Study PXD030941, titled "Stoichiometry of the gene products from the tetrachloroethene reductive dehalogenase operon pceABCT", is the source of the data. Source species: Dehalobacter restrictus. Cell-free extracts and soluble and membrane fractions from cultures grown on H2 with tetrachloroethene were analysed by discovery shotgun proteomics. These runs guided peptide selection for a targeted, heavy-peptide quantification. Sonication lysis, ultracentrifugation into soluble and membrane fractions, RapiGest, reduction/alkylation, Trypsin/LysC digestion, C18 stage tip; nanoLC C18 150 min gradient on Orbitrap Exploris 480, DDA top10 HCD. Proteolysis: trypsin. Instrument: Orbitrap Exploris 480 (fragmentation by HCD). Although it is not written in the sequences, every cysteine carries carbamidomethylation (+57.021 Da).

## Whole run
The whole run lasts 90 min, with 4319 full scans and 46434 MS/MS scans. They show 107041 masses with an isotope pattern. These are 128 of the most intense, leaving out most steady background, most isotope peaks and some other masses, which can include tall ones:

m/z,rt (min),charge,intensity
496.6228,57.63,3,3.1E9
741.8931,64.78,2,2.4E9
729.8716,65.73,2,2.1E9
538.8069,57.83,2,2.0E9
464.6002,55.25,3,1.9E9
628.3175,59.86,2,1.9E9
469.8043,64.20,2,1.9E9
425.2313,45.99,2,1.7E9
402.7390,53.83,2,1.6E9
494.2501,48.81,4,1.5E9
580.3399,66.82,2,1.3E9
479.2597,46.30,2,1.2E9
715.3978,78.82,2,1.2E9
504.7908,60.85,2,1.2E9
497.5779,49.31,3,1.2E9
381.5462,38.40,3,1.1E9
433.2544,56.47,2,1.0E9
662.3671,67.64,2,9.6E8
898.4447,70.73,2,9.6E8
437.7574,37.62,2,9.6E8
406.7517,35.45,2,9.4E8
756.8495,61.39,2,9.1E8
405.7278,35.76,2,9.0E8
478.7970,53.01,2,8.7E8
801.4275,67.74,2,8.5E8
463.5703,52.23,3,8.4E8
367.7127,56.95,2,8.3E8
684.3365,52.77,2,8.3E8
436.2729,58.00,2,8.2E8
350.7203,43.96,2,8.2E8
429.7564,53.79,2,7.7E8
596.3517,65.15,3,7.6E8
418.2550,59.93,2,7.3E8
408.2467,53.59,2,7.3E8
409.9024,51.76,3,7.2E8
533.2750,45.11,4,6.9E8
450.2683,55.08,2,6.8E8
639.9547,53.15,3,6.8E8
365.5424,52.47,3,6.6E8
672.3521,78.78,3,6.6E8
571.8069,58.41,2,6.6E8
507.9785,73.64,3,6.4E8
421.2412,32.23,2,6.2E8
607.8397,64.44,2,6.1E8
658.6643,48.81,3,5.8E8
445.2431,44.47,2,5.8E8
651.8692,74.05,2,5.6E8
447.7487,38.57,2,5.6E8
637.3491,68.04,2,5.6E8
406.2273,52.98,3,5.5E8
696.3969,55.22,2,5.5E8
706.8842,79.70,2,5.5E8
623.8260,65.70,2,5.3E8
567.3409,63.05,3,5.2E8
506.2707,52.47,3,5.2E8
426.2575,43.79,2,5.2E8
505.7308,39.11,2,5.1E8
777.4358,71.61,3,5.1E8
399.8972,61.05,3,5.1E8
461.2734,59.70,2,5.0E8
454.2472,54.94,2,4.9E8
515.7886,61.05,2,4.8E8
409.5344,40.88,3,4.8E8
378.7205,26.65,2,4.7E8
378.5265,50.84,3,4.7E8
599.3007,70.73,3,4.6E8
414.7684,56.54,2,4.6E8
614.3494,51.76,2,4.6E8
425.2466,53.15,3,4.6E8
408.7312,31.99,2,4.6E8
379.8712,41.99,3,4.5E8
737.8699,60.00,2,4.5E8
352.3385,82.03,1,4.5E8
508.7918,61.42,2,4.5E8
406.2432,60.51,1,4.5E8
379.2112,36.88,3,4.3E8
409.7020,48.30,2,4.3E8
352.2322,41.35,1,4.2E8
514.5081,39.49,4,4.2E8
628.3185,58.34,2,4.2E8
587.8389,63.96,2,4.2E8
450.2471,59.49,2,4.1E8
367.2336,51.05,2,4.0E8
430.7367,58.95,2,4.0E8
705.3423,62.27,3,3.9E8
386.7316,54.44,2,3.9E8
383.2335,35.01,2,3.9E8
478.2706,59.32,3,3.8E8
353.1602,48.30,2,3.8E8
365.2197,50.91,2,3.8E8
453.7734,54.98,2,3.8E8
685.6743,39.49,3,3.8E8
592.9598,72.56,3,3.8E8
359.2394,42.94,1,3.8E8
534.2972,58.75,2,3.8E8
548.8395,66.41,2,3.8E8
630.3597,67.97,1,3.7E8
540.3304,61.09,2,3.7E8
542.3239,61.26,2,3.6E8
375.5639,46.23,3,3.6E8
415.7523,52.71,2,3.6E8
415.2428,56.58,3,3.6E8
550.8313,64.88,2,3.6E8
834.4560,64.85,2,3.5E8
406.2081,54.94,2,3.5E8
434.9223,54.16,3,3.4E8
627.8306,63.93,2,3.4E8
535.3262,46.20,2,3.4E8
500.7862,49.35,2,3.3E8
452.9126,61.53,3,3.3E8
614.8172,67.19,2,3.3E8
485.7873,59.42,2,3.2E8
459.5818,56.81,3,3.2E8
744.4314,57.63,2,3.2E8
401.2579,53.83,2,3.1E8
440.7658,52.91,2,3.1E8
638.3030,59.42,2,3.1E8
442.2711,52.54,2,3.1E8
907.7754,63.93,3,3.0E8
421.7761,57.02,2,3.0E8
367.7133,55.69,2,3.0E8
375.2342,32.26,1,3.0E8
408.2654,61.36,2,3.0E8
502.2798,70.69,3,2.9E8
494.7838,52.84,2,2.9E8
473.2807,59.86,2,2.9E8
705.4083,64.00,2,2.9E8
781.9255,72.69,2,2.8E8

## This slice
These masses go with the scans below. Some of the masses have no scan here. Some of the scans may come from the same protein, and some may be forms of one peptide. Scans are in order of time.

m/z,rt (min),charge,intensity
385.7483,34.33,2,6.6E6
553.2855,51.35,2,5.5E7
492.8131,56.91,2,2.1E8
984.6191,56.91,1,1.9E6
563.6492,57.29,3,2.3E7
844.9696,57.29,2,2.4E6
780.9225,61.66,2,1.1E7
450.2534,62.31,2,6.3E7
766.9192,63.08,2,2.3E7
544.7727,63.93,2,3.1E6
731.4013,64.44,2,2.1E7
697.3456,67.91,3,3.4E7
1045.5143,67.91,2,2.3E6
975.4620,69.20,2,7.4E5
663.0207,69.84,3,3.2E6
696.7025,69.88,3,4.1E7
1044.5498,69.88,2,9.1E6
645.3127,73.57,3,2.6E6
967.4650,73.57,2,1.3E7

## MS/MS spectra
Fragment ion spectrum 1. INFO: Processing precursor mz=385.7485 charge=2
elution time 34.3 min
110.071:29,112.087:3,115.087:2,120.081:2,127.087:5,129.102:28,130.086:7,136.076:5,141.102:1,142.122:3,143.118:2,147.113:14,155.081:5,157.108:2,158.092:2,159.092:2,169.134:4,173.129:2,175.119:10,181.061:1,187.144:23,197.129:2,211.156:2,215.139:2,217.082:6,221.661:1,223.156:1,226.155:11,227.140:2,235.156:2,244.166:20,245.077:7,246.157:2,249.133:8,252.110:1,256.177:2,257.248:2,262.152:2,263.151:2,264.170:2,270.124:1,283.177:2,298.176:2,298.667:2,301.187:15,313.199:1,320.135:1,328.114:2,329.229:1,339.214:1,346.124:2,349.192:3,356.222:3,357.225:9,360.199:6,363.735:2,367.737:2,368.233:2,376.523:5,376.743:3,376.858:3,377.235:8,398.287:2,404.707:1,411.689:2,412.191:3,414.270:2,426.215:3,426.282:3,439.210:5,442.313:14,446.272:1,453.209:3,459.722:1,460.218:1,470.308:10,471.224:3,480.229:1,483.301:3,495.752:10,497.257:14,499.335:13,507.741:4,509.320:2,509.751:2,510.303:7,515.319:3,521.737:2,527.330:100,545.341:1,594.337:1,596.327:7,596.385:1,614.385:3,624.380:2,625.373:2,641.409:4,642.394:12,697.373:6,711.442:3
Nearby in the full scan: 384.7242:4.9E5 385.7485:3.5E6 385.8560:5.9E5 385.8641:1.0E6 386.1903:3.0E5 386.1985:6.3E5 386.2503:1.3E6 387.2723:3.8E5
Candidate: RVTLGPK, probability 0.99
Labelled peaks: 112.087 (immonium R-NH3), 129.102 (y1-H2O), 130.086 (y1-NH3), 147.113 (y1), 226.155 (y2-H2O), 227.140 (y2-NH3), 244.166 (y2), 256.177 (b2), 264.170 (b5++), 283.177 (y3-H2O), 301.187 (y3), 329.229 (a3), 339.214 (b3-H2O), 357.225 (b3), 376.743 (p-H2O++), 377.235 (p-NH3++), 414.270 (y4), 442.313 (a4), 470.308 (b4), 499.335 (a5), 509.320 (b5-H2O), 510.303 (b5-NH3), 515.319 (y5), 527.330 (b5), 596.385 (a6), 614.385 (y6), 624.380 (b6)

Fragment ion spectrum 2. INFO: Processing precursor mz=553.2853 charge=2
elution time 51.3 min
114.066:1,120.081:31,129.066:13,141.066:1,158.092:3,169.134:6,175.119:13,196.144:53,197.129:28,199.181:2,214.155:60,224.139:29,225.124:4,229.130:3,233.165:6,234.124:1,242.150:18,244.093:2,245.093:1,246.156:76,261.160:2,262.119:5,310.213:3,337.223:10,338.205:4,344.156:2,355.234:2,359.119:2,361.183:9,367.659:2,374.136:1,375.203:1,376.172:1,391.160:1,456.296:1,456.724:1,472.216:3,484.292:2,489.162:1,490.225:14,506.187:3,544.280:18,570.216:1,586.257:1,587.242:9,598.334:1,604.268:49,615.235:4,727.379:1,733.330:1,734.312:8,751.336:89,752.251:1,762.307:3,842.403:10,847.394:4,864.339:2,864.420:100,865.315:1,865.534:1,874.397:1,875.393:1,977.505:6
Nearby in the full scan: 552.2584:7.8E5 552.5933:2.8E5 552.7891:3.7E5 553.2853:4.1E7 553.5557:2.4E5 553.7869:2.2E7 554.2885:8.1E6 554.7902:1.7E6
Candidate: QIIFNEDAR, probability 0.99
Labelled peaks: 120.081 (immonium F), 158.092 (y1-NH3), 175.119 (y1), 214.155 (a2), 224.139 (b2-H2O), 225.124 (b2-NH3), 229.130 (y2-NH3), 233.165 (IF-CO internal), 234.124 (FN-CO internal), 242.150 (b2), 244.093 (NE internal), 246.156 (y2), 261.160 (IF internal), 262.119 (FN internal), 337.223 (b3-H2O), 338.205 (b3-NH3), 344.156 (y3-NH3), 355.234 (b3), 359.119 (NED internal), 361.183 (y3), 367.659 (y6-NH3++), 375.203 (IFN internal), 376.172 (y6++), 391.160 (FNE internal), 472.216 (y4-H2O), 484.292 (b4-H2O), 490.225 (y4), 506.187 (FNED internal), 544.280 (p-H2O++), 586.257 (y5-H2O), 587.242 (y5-NH3), 598.334 (b5-H2O), 604.268 (y5), 727.379 (b6-H2O), 733.330 (y6-H2O), 734.312 (y6-NH3), 751.336 (y6), 842.403 (b7-H2O), 847.394 (y7-NH3), 864.420 (y7), 977.505 (y8)

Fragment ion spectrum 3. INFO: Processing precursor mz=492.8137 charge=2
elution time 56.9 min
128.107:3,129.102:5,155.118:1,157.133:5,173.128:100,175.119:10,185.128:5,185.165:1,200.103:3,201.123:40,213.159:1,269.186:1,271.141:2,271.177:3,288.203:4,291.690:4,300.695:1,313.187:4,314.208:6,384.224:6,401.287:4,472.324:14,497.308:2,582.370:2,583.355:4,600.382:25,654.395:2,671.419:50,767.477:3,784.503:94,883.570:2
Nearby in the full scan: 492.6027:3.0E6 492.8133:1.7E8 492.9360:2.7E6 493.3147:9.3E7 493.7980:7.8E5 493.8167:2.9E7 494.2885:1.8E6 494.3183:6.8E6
Candidate: TVLAQAIIR, probability 0.99
Labelled peaks: 157.133 (LA-CO internal), 173.128 (a2), 175.119 (y1), 185.128 (LA internal), 185.165 (VL-CO internal), 200.103 (AQ internal), 201.123 (b2), 213.159 (VL internal), 271.141 (AQA internal), 271.177 (y2-NH3), 288.203 (y2), 300.695 (y5++), 313.187 (LAQ internal), 314.208 (b3), 384.224 (LAQA internal), 401.287 (y3), 472.324 (y4), 583.355 (y5-NH3), 600.382 (y5), 654.395 (y6-NH3), 671.419 (y6), 767.477 (y7-NH3), 784.503 (y7), 883.570 (y8)

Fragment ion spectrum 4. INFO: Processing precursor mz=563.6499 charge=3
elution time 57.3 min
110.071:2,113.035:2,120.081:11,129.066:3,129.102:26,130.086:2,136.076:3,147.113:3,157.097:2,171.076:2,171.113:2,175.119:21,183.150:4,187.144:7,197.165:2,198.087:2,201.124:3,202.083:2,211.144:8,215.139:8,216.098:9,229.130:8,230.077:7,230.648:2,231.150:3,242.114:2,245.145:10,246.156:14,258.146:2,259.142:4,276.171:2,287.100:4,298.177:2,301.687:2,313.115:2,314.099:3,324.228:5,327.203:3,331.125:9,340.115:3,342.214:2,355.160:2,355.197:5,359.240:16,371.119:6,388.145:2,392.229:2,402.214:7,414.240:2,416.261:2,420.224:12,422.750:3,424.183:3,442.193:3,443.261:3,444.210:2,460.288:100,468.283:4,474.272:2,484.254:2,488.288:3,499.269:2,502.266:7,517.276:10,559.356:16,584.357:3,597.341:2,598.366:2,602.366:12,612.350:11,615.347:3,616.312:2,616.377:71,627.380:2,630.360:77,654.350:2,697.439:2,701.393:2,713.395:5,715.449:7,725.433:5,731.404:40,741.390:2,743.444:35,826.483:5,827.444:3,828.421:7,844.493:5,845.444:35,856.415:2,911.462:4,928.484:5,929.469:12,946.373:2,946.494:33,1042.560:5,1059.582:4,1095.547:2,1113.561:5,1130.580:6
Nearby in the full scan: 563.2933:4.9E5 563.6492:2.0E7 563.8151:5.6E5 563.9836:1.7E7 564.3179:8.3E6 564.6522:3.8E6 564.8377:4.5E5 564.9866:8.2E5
Candidate: KFGSPLITNDGVTIAR, probability 0.99
Labelled peaks: 120.081 (immonium F), 129.102 (GV-CO internal), 157.097 (GV internal), 175.119 (y1), 183.150 (PL-CO internal), 187.144 (IT-CO internal), 198.087 (TN-H2O internal), 201.124 (VT internal), 202.083 (ND-CO internal), 211.144 (PL internal), 215.139 (IT internal), 216.098 (TN internal), 229.130 (y2-NH3), 230.077 (ND internal), 230.648 (y4++), 242.114 (GSP internal), 246.156 (y2), 258.146 (GVT internal), 259.142 (b5++), 276.171 (b2), 287.100 (NDG internal), 298.177 (SPL internal), 313.115 (TND-H2O internal), 324.228 (PLI internal), 331.125 (TND internal), 342.214 (y3-NH3), 355.197 (GSPL internal), 359.240 (y3), 388.145 (TNDG internal), 392.229 (a4), 402.214 (b4-H2O), 414.240 (b8-NH3++), 420.224 (b4), 422.750 (b8++), 443.261 (y4-NH3), 444.210 (ITND internal), 460.288 (y4), 499.269 (b5-H2O), 517.276 (b5), 559.356 (y5), 598.366 (y6-H2O), 602.366 (a6), 612.350 (b6-H2O), 616.377 (y6), 630.360 (b6), 654.350 (PLITND internal), 713.395 (y7-H2O), 715.449 (a7), 725.433 (b7-H2O), 731.404 (y7), 743.444 (b7), 826.483 (b8-H2O), 827.444 (y8-H2O), 828.421 (y8-NH3), 844.493 (b8), 845.444 (y8), 928.484 (y9-H2O), 929.469 (y9-NH3), 946.494 (y9), 1042.560 (y10-NH3), 1059.582 (y10), 1113.561 (b11-NH3), 1130.580 (b11)

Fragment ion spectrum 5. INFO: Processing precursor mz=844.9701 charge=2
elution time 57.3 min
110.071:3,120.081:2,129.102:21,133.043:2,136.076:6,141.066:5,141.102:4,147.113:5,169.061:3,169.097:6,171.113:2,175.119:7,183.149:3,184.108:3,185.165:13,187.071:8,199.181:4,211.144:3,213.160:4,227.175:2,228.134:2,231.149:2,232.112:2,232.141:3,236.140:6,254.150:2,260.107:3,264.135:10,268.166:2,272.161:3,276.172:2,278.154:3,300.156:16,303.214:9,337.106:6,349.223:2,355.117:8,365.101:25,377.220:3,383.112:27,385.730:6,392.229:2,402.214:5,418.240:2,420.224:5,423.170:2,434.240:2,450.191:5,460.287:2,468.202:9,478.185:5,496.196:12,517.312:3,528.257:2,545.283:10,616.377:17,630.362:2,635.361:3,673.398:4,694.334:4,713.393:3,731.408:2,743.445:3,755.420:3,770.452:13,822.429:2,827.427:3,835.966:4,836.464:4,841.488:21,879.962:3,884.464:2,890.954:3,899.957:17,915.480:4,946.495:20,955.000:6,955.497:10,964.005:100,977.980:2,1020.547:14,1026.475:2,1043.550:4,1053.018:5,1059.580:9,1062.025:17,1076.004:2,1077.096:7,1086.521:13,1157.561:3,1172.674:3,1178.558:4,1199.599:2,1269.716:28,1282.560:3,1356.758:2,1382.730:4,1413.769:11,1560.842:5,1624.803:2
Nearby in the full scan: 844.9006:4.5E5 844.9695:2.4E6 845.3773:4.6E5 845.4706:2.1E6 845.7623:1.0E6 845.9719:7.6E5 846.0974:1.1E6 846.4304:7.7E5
The same neutral mass as scan 4, in a different charge state and at about the same time. Recurring here: scan 4's b6, b7, y1, y4, y6, y7, y9 and y10.
Candidate: KFGSPLITNDGVTIAR, probability 0.99
Labelled peaks: 120.081 (immonium F), 175.119 (y1), 276.172 (b2), 392.229 (a4), 402.214 (b4-H2O), 420.224 (b4), 460.287 (y4), 616.377 (y6), 630.362 (b6), 635.361 (y12++), 713.393 (y7-H2O), 731.408 (y7), 743.445 (b7), 835.966 (p-H2O++), 836.464 (p-NH3++), 946.495 (y9), 1059.580 (y10), 1172.674 (y11), 1269.716 (y12), 1356.758 (y13), 1413.769 (y14), 1560.842 (y15)

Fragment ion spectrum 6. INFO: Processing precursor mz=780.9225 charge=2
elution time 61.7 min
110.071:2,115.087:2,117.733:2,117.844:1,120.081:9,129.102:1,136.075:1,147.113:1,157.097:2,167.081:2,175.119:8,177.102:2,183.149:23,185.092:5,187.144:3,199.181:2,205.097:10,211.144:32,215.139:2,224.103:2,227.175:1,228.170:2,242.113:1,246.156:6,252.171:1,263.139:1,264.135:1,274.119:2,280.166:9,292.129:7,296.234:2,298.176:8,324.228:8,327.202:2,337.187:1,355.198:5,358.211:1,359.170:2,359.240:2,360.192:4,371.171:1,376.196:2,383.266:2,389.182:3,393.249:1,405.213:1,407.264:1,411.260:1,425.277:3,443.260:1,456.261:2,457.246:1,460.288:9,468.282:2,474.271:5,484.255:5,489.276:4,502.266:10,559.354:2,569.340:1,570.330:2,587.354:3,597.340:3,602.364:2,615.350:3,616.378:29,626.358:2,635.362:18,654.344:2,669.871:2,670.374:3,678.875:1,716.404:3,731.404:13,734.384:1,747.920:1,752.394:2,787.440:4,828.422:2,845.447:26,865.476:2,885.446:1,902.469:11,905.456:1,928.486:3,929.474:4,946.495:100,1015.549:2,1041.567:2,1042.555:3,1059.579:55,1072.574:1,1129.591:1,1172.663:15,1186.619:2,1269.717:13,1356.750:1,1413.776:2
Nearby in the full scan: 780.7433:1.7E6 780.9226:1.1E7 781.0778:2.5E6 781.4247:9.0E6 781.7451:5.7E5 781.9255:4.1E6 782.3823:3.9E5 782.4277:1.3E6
Against scan 5, this peptide measures about 128.10 Da lighter. Shared peaks include scan 5's y7, y9, y10, y11, y12, y12++, y13 and y14. Moved by the same mass: that scan's b4 to 292.129 (b3 here), b6 to 502.266 (b5 here), b7 to 615.350 (b6 here).
Candidate: FGSPLITNDGVTIAR, probability 0.99
Labelled peaks: 120.081 (immonium F), 129.102 (GV-CO internal), 157.097 (GV internal), 167.081 (SP-H2O internal), 175.119 (y1), 177.102 (a2), 183.149 (PL-CO internal), 185.092 (SP internal), 199.181 (LI-CO internal), 205.097 (b2), 211.144 (PL internal), 224.103 (GSP-H2O internal), 227.175 (LI internal), 242.113 (GSP internal), 246.156 (y2), 264.135 (a3), 274.119 (b3-H2O), 280.166 (SPL-H2O internal), 292.129 (b3), 298.176 (SPL internal), 324.228 (PLI internal), 355.198 (GSPL internal), 359.240 (y3), 371.171 (b4-H2O), 389.182 (b4), 411.260 (SPLI internal), 425.277 (PLIT internal), 443.260 (y4-NH3), 460.288 (y4), 474.271 (a5), 484.255 (b5-H2O), 502.266 (b5), 559.354 (y5), 587.354 (a6), 597.340 (b6-H2O), 615.350 (b6), 616.378 (y6), 626.358 (y12-H2O++), 635.362 (y12++), 654.344 (PLITND internal), 669.871 (y13-H2O++), 670.374 (y13-H2O++ isotope), 678.875 (y13++), 716.404 (b7), 731.404 (y7), 828.422 (y8-NH3), 845.447 (y8), 928.486 (y9-H2O), 929.474 (y9-NH3), 946.495 (y9), 1041.567 (y10-H2O), 1042.555 (y10-NH3), 1059.579 (y10), 1172.663 (y11), 1269.717 (y12), 1356.750 (y13), 1413.776 (y14)
Likely also present: TLGIHTELTSTGGGLDANILNSR (3+), giving 215.139 (b2), 376.196 (y3), 489.276 (y4), 602.364 (y5), 752.394 (b7), 787.440 (y7), 865.476 (b8), 902.469 (y8), 1015.549 (y9), 1072.574 (y10), 1129.591 (y11), 1186.619 (y12)

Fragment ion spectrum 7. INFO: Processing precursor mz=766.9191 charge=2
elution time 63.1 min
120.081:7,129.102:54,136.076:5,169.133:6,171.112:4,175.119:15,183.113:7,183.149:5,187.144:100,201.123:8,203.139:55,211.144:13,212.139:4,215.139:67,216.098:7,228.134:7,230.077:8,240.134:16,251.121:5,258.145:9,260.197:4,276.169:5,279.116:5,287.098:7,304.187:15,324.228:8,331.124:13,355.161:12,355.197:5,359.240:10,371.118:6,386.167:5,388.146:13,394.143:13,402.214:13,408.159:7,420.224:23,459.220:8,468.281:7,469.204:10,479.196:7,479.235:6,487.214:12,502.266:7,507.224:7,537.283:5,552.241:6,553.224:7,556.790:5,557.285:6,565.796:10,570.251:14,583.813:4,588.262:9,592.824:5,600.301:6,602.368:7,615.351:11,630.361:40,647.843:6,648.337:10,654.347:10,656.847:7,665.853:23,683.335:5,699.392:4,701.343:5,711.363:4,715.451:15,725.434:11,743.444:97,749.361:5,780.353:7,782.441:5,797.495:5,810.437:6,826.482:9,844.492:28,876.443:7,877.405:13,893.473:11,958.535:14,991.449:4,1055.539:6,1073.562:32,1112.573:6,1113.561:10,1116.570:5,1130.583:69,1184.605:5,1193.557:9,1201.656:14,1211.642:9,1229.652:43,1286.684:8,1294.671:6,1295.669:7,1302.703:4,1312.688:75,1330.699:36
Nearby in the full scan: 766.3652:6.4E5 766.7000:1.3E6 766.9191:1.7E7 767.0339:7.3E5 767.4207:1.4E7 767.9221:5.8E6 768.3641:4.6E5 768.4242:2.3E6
Relative to scan 5, the neutral mass is about 156.10 Da lighter. Shared peaks include scan 5's b2, b4, b6 and b7. Shifted by that mass: that scan's y4 to 304.187 (y3 here).
Candidate: KFGSPLITNDGVTIA, probability 0.99
Labelled peaks: 120.081 (immonium F), 183.113 (VT-H2O internal), 183.149 (PL-CO internal), 187.144 (IT-CO internal), 201.123 (VT internal), 203.139 (y2), 211.144 (PL internal), 215.139 (IT internal), 216.098 (TN internal), 230.077 (ND internal), 240.134 (GVT-H2O internal), 258.145 (GVT internal), 276.169 (b2), 287.098 (NDG internal), 304.187 (y3), 324.228 (PLI internal), 331.124 (TND internal), 355.197 (GSPL internal), 386.167 (NDGV internal), 388.146 (TNDG internal), 402.214 (b4-H2O), 420.224 (b4), 537.283 (b10++), 556.790 (b11-H2O++), 565.796 (b11++), 602.368 (a6), 630.361 (b6), 654.347 (PLITND internal), 656.847 (b13-H2O++), 665.853 (b13++), 715.451 (a7), 725.434 (b7-H2O), 743.444 (b7), 826.482 (b8-H2O), 844.492 (b8), 958.535 (b9), 1073.562 (b10), 1112.573 (b11-H2O), 1113.561 (b11-NH3), 1130.583 (b11), 1201.656 (a12), 1211.642 (b12-H2O), 1229.652 (b12), 1302.703 (a13), 1312.688 (b13-H2O), 1330.699 (b13)

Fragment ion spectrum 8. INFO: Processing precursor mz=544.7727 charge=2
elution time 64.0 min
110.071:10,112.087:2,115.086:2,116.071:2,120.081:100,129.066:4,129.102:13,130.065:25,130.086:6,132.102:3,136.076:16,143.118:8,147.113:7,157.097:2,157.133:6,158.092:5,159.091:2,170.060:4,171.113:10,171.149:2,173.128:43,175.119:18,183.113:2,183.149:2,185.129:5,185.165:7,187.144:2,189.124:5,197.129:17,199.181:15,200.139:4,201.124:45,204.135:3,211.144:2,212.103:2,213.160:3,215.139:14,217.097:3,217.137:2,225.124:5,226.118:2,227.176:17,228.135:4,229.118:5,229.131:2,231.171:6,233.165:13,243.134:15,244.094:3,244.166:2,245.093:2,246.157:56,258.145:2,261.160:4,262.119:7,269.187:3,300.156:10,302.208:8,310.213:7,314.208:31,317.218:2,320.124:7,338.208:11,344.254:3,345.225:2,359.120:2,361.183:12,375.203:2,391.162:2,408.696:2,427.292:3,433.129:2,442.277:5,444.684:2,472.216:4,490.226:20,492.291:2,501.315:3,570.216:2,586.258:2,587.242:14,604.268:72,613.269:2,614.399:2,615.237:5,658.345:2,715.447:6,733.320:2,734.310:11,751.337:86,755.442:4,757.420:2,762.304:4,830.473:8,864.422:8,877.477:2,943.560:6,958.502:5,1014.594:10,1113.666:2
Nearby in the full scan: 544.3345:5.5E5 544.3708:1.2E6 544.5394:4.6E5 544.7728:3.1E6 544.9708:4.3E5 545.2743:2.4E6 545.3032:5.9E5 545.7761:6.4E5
Relative to scan 2, the neutral mass is about 17.03 Da lighter. Recurring here: scan 2's y1, y2, y3, y4, y5, y6 and y7. Moved by the same mass: that scan's b2 to 225.124, b3 to 338.208.
Candidate: (-17.03)-QIIFNEDAR, probability 0.99
Labelled peaks: 112.087 (immonium R-NH3), 120.081 (immonium F), 158.092 (y1-NH3), 175.119 (y1), 197.129 (a2), 199.181 (II-CO internal), 225.124 (b2), 227.176 (II internal), 229.131 (y2-NH3), 233.165 (IF-CO internal), 244.094 (NE internal), 246.157 (y2), 261.160 (IF internal), 262.119 (FN internal), 310.213 (a3), 338.208 (b3), 359.120 (NED internal), 361.183 (y3), 375.203 (IFN internal), 391.162 (FNE internal), 472.216 (y4-H2O), 490.226 (y4), 586.258 (y5-H2O), 587.242 (y5-NH3), 604.268 (y5), 733.320 (y6-H2O), 734.310 (y6-NH3), 751.337 (y6), 864.422 (y7)

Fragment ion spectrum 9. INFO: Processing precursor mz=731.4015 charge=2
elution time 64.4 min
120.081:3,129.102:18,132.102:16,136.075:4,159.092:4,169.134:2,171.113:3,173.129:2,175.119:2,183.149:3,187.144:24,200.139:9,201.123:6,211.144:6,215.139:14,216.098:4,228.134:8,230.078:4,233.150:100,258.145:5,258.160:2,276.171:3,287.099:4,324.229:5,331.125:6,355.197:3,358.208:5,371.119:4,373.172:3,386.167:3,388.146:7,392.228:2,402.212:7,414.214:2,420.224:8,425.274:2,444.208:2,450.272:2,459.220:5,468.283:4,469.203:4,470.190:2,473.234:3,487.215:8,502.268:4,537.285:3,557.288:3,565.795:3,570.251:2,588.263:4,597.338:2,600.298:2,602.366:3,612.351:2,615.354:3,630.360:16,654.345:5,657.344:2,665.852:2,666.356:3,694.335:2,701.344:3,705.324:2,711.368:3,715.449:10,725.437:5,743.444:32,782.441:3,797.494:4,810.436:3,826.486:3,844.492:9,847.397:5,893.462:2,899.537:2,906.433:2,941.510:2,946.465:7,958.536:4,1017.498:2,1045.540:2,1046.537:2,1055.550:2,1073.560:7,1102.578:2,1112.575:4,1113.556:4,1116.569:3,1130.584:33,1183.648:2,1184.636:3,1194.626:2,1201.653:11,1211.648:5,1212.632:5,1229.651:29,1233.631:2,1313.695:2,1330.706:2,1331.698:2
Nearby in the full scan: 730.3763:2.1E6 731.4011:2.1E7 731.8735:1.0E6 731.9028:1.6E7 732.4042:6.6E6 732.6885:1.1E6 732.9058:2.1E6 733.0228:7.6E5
Relative to scan 7, this peptide measures about 71.04 Da lighter. The peaks in common include that scan's b9, b10, b10++, b11, b11++, b12, b13 and b13++. Moved by the same mass: scan 7's y2 to 132.102 (y1 here), y3 to 233.150 (y2 here).
Candidate: KFGSPLITNDGVTI, probability 0.99
Labelled peaks: 120.081 (immonium F), 132.102 (y1), 173.129 (VT-CO internal), 183.149 (PL-CO internal), 201.123 (VT internal), 211.144 (PL internal), 215.139 (y2-H2O), 216.098 (TN internal), 230.078 (ND internal), 233.150 (y2), 258.145 (GVT internal), 258.160 (b2-H2O), 276.171 (b2), 287.099 (NDG internal), 324.229 (PLI internal), 331.125 (TND internal), 355.197 (GSPL internal), 373.172 (DGVT internal), 386.167 (NDGV internal), 388.146 (TNDG internal), 392.228 (a4), 402.212 (b4-H2O), 420.224 (b4), 425.274 (PLIT internal), 444.208 (ITND internal), 537.285 (b10++), 565.795 (b11++), 600.298 (y6-H2O), 602.366 (a6), 612.351 (b6-H2O), 630.360 (b6), 654.345 (PLITND internal), 657.344 (b13-NH3++), 665.852 (b13++), 666.356 (b13++ isotope), 701.344 (y7-H2O), 715.449 (a7), 725.437 (b7-H2O), 743.444 (b7), 826.486 (b8-H2O), 844.492 (b8), 941.510 (b9-NH3), 958.536 (b9), 1055.550 (b10-H2O), 1073.560 (b10), 1112.575 (b11-H2O), 1113.556 (b11-NH3), 1130.584 (b11), 1201.653 (a12), 1211.648 (b12-H2O), 1212.632 (b12-NH3), 1229.651 (b12), 1330.706 (b13), 1331.698 (b13 isotope)

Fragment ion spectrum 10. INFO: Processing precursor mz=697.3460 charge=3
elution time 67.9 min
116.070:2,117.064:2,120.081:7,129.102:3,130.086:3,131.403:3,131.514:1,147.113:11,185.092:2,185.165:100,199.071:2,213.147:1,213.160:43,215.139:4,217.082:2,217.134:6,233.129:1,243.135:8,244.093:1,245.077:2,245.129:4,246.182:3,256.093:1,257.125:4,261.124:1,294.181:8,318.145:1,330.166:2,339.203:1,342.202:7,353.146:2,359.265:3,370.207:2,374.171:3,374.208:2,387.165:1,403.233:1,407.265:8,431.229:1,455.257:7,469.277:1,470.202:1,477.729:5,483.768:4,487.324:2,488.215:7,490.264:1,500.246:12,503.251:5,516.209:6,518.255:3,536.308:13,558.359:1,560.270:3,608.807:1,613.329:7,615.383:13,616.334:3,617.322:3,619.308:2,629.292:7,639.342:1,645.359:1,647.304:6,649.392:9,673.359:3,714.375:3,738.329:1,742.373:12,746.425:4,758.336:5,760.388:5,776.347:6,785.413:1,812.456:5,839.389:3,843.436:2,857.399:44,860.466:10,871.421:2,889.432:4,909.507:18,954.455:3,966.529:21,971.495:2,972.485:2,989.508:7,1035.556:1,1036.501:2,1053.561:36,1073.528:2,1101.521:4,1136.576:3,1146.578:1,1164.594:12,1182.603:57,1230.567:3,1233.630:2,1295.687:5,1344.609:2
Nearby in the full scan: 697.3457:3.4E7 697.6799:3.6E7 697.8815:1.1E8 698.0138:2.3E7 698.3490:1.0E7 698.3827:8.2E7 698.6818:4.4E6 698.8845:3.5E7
Candidate: RDIDLEDPFENMGAQLVK, probability 0.99
Labelled peaks: 120.081 (immonium F), 129.102 (y1-H2O), 130.086 (y1-NH3), 147.113 (y1), 246.182 (y2), 257.125 (GAQ internal), 342.202 (IDL internal), 359.265 (y3), 370.207 (GAQL internal), 374.171 (PFE internal), 477.729 (b8++), 487.324 (y4), 488.215 (PFEN internal), 500.246 (b4), 558.359 (y5), 608.807 (y11-NH3++), 613.329 (b5), 615.383 (y6), 617.322 (y11++), 714.375 (a6), 738.329 (b12++), 742.373 (b6), 746.425 (y7), 839.389 (b7-H2O), 843.436 (y8-NH3), 857.399 (b7), 860.466 (y8), 954.455 (b8), 971.495 (y9-H2O), 972.485 (y9-NH3), 989.508 (y9), 1073.528 (a9), 1101.521 (b9), 1136.576 (y10), 1230.567 (b10), 1233.630 (y11), 1344.609 (b11)

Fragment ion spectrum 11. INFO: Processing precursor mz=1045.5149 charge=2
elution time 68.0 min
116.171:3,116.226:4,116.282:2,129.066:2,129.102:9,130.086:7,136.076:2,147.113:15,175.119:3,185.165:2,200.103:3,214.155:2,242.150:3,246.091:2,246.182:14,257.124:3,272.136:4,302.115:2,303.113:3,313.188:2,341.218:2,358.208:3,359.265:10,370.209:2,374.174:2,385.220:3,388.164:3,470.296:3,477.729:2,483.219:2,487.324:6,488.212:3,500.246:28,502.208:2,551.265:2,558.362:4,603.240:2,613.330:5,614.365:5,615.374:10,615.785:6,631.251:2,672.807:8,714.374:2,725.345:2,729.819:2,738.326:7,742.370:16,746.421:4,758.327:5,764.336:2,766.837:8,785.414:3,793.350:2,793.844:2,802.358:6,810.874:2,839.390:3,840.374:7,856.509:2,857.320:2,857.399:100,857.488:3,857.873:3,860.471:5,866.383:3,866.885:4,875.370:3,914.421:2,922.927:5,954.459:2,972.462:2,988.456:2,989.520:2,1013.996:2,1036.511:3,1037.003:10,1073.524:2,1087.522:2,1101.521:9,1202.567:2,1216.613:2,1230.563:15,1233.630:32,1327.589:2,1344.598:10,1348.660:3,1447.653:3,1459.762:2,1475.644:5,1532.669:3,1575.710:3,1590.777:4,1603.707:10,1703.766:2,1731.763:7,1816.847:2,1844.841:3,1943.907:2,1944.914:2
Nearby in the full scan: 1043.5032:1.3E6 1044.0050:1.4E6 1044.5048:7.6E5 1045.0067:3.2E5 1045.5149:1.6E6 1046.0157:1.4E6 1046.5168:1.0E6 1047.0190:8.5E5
Same neutral mass as scan 10, in a different charge state and at about the same time. Shared peaks include that scan's y1, y2, y3, y4, y5, y7, y8 and y11.
Candidate: RDIDLEDPFENMGAQLVK, probability 0.99
Labelled peaks: 129.066 (GA internal), 129.102 (y1-H2O), 130.086 (y1-NH3), 147.113 (y1), 200.103 (AQ internal), 214.155 (QL-CO internal), 242.150 (QL internal), 246.091 (NM internal), 246.182 (y2), 257.124 (GAQ internal), 272.136 (b2), 303.113 (NMG internal), 313.188 (AQL internal), 341.218 (QLV internal), 359.265 (y3), 370.209 (GAQL internal), 374.174 (PFE internal), 385.220 (b3), 388.164 (MGAQ internal), 470.296 (y4-NH3), 483.219 (b4-NH3), 487.324 (y4), 488.212 (PFEN internal), 500.246 (b4), 551.265 (b9++), 558.362 (y5), 613.330 (b5), 615.785 (b10++), 672.807 (b11++), 714.374 (a6), 725.345 (b6-NH3), 729.819 (b12-NH3++), 738.326 (b12++), 742.370 (b6), 746.421 (y7), 758.327 (b13-NH3++), 766.837 (b13++), 793.350 (b14-H2O++), 793.844 (b14-NH3++), 802.358 (b14++), 839.390 (b7-H2O), 840.374 (b7-NH3), 857.399 (b7), 857.873 (b15-NH3++), 860.471 (y8), 866.383 (b15++), 866.885 (b15++ isotope), 914.421 (b16-NH3++), 922.927 (b16++), 954.459 (b8), 972.462 (b17++), 1036.511 (p-H2O++), 1037.003 (p-NH3++), 1073.524 (a9), 1101.521 (b9), 1202.567 (a10), 1216.613 (y11-NH3), 1230.563 (b10), 1233.630 (y11), 1327.589 (b11-NH3), 1344.598 (b11), 1348.660 (y12), 1447.653 (a12), 1475.644 (b12), 1532.669 (b13), 1575.710 (a14), 1590.777 (y14), 1603.707 (b14), 1703.766 (a15), 1731.763 (b15), 1816.847 (a16), 1844.841 (b16), 1943.907 (b17), 1944.914 (b17 isotope)

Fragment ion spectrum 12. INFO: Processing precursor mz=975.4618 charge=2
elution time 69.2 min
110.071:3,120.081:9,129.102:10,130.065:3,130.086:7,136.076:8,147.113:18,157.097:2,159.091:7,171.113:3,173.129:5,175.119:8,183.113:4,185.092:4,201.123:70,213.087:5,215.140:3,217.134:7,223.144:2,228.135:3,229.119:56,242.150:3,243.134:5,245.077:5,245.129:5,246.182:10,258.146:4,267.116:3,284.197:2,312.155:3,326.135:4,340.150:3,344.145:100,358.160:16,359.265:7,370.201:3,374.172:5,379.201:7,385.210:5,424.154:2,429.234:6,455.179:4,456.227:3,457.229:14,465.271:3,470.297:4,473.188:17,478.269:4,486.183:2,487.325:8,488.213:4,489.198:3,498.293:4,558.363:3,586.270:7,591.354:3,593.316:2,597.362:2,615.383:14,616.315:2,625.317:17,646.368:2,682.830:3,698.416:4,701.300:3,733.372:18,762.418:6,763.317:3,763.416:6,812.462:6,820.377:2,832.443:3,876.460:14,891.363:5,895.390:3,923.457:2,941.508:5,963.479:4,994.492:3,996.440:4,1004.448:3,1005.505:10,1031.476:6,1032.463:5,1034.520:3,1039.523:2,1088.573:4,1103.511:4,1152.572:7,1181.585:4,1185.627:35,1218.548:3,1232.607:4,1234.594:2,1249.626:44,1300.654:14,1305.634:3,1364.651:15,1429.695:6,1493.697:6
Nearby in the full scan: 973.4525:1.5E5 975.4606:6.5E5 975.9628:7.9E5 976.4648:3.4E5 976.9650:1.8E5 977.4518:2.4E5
Compared with scan 11, the neutral mass is about 140.11 Da lighter. The peaks in common include that scan's y1, y2, y3, y4 and y5.
Candidate: DIDLEDPFENM(+15.99)GAQLVK, probability 0.99
Labelled peaks: 120.081 (immonium F), 129.102 (y1-H2O), 130.086 (y1-NH3), 147.113 (y1), 185.092 (DP-CO internal), 201.123 (a2), 213.087 (DP internal), 215.140 (LE-CO internal), 217.134 (PF-CO internal), 229.119 (b2), 242.150 (QL internal), 243.134 (LE internal), 245.077 (ED internal), 245.129 (PF internal), 246.182 (y2), 326.135 (b3-H2O), 340.150 (DLE-H2O internal), 344.145 (b3), 358.160 (DLE internal), 359.265 (y3), 374.172 (PFE internal), 429.234 (a4), 457.229 (b4), 470.297 (y4-NH3), 473.188 (DLED internal), 487.325 (y4), 488.213 (PFEN internal), 489.198 (EDPF internal), 558.363 (y5), 586.270 (b5), 593.316 (y11-CH4SO++), 615.383 (y6), 616.315 (y11-H2O++), 625.317 (y11++), 682.830 (y12++), 698.416 (y7-CH4SO), 701.300 (b6), 762.418 (y7), 812.462 (y8-CH4SO), 876.460 (y8), 941.508 (y9-CH4SO), 1005.505 (y9), 1088.573 (y10-CH4SO), 1152.572 (y10), 1185.627 (y11-CH4SO), 1232.607 (y11-NH3), 1249.626 (y11), 1300.654 (y12-CH4SO), 1364.651 (y12), 1429.695 (y13-CH4SO), 1493.697 (y13)

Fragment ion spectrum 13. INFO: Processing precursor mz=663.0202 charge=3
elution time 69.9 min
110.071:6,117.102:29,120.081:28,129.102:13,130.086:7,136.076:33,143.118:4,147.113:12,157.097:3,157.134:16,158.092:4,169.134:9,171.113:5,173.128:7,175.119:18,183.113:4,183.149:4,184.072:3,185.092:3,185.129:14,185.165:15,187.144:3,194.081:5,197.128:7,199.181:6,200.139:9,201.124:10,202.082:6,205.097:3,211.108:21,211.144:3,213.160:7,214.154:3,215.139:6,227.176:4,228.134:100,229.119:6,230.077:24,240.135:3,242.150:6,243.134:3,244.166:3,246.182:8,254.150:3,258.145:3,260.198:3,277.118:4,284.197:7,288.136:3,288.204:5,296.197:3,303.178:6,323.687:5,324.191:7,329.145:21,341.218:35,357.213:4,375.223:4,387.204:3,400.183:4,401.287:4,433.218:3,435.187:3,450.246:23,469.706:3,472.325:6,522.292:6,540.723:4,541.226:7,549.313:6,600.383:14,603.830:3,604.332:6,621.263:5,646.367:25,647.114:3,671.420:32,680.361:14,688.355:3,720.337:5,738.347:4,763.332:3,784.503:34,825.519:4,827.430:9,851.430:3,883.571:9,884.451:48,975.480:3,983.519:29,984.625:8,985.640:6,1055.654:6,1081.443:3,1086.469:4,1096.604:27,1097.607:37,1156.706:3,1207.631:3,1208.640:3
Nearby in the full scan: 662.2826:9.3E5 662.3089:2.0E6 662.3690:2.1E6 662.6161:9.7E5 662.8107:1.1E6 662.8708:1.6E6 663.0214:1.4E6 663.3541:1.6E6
Relative to scan 3, the neutral mass is about 1002.43 Da heavier. Shared peaks include scan 3's y1, y2, y3, y4, y5, y6, y7 and y8.
Candidate: NDVAGDGTTTATVLAQAIIR, probability 0.99
Labelled peaks: 158.092 (y1-NH3), 175.119 (y1), 202.082 (a2), 230.077 (b2), 288.204 (y2), 329.145 (b3), 400.183 (b4), 401.287 (y3), 472.325 (y4), 600.383 (y5), 671.420 (y6), 784.503 (y7), 883.571 (y8), 984.625 (y9), 1055.654 (y10), 1086.469 (b12-H2O), 1156.706 (y11)

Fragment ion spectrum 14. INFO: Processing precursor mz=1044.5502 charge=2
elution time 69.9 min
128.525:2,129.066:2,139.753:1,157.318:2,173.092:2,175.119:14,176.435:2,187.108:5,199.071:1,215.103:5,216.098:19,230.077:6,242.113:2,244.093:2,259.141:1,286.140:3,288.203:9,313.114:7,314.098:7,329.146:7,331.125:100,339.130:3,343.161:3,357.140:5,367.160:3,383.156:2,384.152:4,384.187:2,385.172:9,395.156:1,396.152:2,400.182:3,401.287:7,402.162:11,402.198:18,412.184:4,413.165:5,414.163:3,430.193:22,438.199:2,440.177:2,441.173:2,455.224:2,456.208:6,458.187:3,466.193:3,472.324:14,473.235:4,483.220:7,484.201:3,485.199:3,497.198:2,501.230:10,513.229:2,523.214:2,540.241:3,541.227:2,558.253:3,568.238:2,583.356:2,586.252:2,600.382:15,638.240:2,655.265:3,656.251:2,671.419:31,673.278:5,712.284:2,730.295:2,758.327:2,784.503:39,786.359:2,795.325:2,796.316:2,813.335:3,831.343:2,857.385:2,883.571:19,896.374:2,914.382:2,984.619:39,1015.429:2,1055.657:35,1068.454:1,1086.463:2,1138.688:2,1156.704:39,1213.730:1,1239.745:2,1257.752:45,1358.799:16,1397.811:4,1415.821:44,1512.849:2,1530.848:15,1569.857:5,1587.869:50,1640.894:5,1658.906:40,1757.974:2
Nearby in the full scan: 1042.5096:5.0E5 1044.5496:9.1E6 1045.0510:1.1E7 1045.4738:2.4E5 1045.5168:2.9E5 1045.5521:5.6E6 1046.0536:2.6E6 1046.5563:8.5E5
Relative to scan 13, the neutral mass is about 101.05 Da heavier. The peaks in common include scan 13's y4, y5, y6, y7, y8, y9, y10 and y11. Shifted by that mass: scan 13's b2 to 331.125 (b3 here), b3 to 430.193 (b4 here), b4 to 501.230 (b5 here).
Candidate: TNDVAGDGTTTATVLAQAIIR, probability 0.99
Labelled peaks: 129.066 (AG internal), 173.092 (TA internal), 175.119 (y1), 187.108 (DV-CO internal), 199.071 (b2-NH3), 215.103 (DV internal), 216.098 (b2), 230.077 (ND internal), 244.093 (AGD internal), 286.140 (DVA internal), 288.203 (y2), 313.114 (b3-H2O), 314.098 (b3-NH3), 329.146 (NDV internal), 331.125 (b3), 343.161 (DVAG internal), 400.182 (NDVA internal), 401.287 (y3), 402.198 (a4), 412.184 (b4-H2O), 413.165 (b4-NH3), 430.193 (b4), 472.324 (y4), 473.235 (a5), 483.220 (b5-H2O), 484.201 (b5-NH3), 501.230 (b5), 540.241 (b6-H2O), 541.227 (b6-NH3), 558.253 (b6), 583.356 (y5-NH3), 600.382 (y5), 655.265 (b7-H2O), 656.251 (b7-NH3), 671.419 (y6), 673.278 (b7), 712.284 (b8-H2O), 730.295 (b8), 784.503 (y7), 813.335 (b9-H2O), 831.343 (b9), 883.571 (y8), 914.382 (b10-H2O), 984.619 (y9), 1015.429 (b11-H2O), 1055.657 (y10), 1086.463 (b12-H2O), 1138.688 (y11-H2O), 1156.704 (y11), 1239.745 (y12-H2O), 1257.752 (y12), 1358.799 (y13), 1397.811 (y14-H2O), 1415.821 (y14), 1512.849 (y15-H2O), 1530.848 (y15), 1569.857 (y16-H2O), 1587.869 (y16), 1640.894 (y17-H2O), 1658.906 (y17), 1757.974 (y18)

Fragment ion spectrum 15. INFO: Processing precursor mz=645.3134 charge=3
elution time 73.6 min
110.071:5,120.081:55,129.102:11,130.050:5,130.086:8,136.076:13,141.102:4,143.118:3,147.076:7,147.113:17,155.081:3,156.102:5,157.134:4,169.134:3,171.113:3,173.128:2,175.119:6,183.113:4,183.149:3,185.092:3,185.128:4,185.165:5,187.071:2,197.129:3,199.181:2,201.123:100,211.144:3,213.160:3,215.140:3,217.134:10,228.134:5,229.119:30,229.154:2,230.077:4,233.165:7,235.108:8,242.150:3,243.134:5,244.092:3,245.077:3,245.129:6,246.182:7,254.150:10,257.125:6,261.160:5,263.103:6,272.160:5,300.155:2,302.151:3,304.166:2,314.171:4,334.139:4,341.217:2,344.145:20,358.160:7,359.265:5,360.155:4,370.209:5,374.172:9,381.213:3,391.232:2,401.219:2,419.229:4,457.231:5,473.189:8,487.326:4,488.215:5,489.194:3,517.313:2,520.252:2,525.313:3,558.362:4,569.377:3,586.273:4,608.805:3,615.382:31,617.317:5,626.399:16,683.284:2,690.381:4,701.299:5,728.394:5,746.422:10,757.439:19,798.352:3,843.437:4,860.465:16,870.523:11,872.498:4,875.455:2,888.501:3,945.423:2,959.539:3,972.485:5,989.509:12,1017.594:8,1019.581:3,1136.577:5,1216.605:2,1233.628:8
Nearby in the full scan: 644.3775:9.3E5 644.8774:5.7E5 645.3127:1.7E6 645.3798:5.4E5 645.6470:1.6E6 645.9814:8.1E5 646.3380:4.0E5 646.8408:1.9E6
Against scan 12, this peptide measures about 15.99 Da lighter. The peaks in common include scan 12's b5, b6, y1, y2, y3, y4, y5 and y6. Moved by the same mass: scan 12's y7 to 746.422, y8 to 860.465, y9 to 989.509, y10 to 1136.577, y11 to 1233.628.
Candidate: DIDLEDPFENMGAQLVK, probability 0.99
Labelled peaks: 120.081 (immonium F), 129.102 (y1-H2O), 130.086 (y1-NH3), 147.113 (y1), 185.165 (LV-CO internal), 201.123 (a2), 213.160 (LV internal), 215.140 (LE-CO internal), 217.134 (PF-CO internal), 229.119 (b2), 229.154 (y2-NH3), 242.150 (QL internal), 243.134 (LE internal), 244.092 (EN internal), 245.077 (ED internal), 245.129 (PF internal), 246.182 (y2), 257.125 (GAQ internal), 341.217 (QLV internal), 344.145 (b3), 358.160 (DLE internal), 359.265 (y3), 360.155 (DPF internal), 370.209 (GAQL internal), 374.172 (PFE internal), 457.231 (b4), 473.189 (DLED internal), 487.326 (y4), 488.215 (PFEN internal), 558.362 (y5), 586.273 (b5), 608.805 (y11-NH3++), 615.382 (y6), 617.317 (y11++), 683.284 (b6-H2O), 701.299 (b6), 746.422 (y7), 798.352 (b7), 843.437 (y8-NH3), 860.465 (y8), 945.423 (b8), 972.485 (y9-NH3), 989.509 (y9), 1136.577 (y10), 1216.605 (y11-NH3), 1233.628 (y11)
Likely also present: ASIFIMGPLLAR (2+), giving 175.119 (y1), 272.160 (b3), 419.229 (b4), 569.377 (y5), 626.399 (y6), 757.439 (y7), 870.523 (y8), 1017.594 (y9)

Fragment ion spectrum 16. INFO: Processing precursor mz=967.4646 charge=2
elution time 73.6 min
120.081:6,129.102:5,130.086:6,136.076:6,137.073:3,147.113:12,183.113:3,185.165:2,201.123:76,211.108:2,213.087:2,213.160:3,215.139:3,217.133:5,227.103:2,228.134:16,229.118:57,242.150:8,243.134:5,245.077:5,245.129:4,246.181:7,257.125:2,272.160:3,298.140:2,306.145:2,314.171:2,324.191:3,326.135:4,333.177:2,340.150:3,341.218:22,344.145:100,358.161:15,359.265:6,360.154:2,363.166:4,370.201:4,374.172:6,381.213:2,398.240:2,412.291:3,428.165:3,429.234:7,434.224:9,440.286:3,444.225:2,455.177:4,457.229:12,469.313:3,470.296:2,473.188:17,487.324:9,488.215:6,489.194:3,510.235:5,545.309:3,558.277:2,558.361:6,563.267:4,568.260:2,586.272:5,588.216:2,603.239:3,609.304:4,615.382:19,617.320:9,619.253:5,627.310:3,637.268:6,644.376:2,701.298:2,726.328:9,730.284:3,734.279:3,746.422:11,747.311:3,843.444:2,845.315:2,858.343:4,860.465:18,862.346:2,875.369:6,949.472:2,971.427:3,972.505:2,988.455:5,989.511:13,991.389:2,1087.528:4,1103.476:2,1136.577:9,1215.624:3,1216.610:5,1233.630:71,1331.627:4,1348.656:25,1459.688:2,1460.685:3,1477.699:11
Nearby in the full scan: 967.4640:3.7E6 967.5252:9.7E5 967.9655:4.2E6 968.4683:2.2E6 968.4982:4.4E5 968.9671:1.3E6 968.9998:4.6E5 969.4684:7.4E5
Same neutral mass as scan 15, in a different charge state and at about the same time. Recurring here: that scan's y5, y6, y7, y8, y9, y10, y11 and y11++.
Candidate: DIDLEDPFENMGAQLVK, probability 0.99
Labelled peaks: 120.081 (immonium F), 129.102 (y1-H2O), 130.086 (y1-NH3), 147.113 (y1), 185.165 (LV-CO internal), 201.123 (a2), 211.108 (b2-H2O), 213.087 (DP internal), 213.160 (LV internal), 215.139 (LE-CO internal), 217.133 (PF-CO internal), 229.118 (b2), 242.150 (QL internal), 243.134 (LE internal), 245.077 (ED internal), 245.129 (PF internal), 246.181 (y2), 257.125 (GAQ internal), 326.135 (b3-H2O), 340.150 (DLE-H2O internal), 341.218 (QLV internal), 344.145 (b3), 358.161 (DLE internal), 359.265 (y3), 360.154 (DPF internal), 374.172 (PFE internal), 429.234 (a4), 457.229 (b4), 469.313 (y4-H2O), 470.296 (y4-NH3), 473.188 (DLED internal), 487.324 (y4), 488.215 (PFEN internal), 489.194 (EDPF internal), 558.277 (a5), 558.361 (y5), 568.260 (b5-H2O), 586.272 (b5), 615.382 (y6), 617.320 (y11++), 619.253 (PFENM internal), 701.298 (b6), 746.422 (y7), 843.444 (y8-NH3), 860.465 (y8), 989.511 (y9), 1136.577 (y10), 1215.624 (y11-H2O), 1216.610 (y11-NH3), 1233.630 (y11), 1331.627 (y12-NH3), 1348.656 (y12), 1459.688 (y13-H2O), 1460.685 (y13-NH3), 1477.699 (y13)

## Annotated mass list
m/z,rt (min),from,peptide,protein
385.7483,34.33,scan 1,RVTLGPK,groL
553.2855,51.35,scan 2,QIIFNEDAR,groL
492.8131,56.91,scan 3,TVLAQAIIR,groL
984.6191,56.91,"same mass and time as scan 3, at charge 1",TVLAQAIIR,groL
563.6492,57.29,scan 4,KFGSPLITNDGVTIAR,groL
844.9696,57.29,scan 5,KFGSPLITNDGVTIAR,groL
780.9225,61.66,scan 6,FGSPLITNDGVTIAR,groL
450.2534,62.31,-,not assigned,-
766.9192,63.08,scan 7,KFGSPLITNDGVTIA,groL
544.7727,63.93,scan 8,(-17.03)-QIIFNEDAR,groL
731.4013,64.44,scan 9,KFGSPLITNDGVTI,groL
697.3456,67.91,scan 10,RDIDLEDPFENMGAQLVK,groL
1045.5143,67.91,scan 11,RDIDLEDPFENMGAQLVK,groL
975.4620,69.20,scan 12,DIDLEDPFENM(+15.99)GAQLVK,groL
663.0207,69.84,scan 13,NDVAGDGTTTATVLAQAIIR,groL
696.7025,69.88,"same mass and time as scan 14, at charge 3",TNDVAGDGTTTATVLAQAIIR,groL
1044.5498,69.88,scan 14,TNDVAGDGTTTATVLAQAIIR,groL
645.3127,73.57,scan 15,DIDLEDPFENMGAQLVK,groL
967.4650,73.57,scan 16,DIDLEDPFENMGAQLVK,groL

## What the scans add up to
- Scans 1, 2, 3, 4, 5, 6, 7, 8, 9, 10, 11, 12, 13, 14, 15 and 16: 11 peptides of Chaperonin GroEL (groL, A0A857DKG4). These scans cover residues 4-12, 27-33, 42-74 and 80-100 of its 544 residues.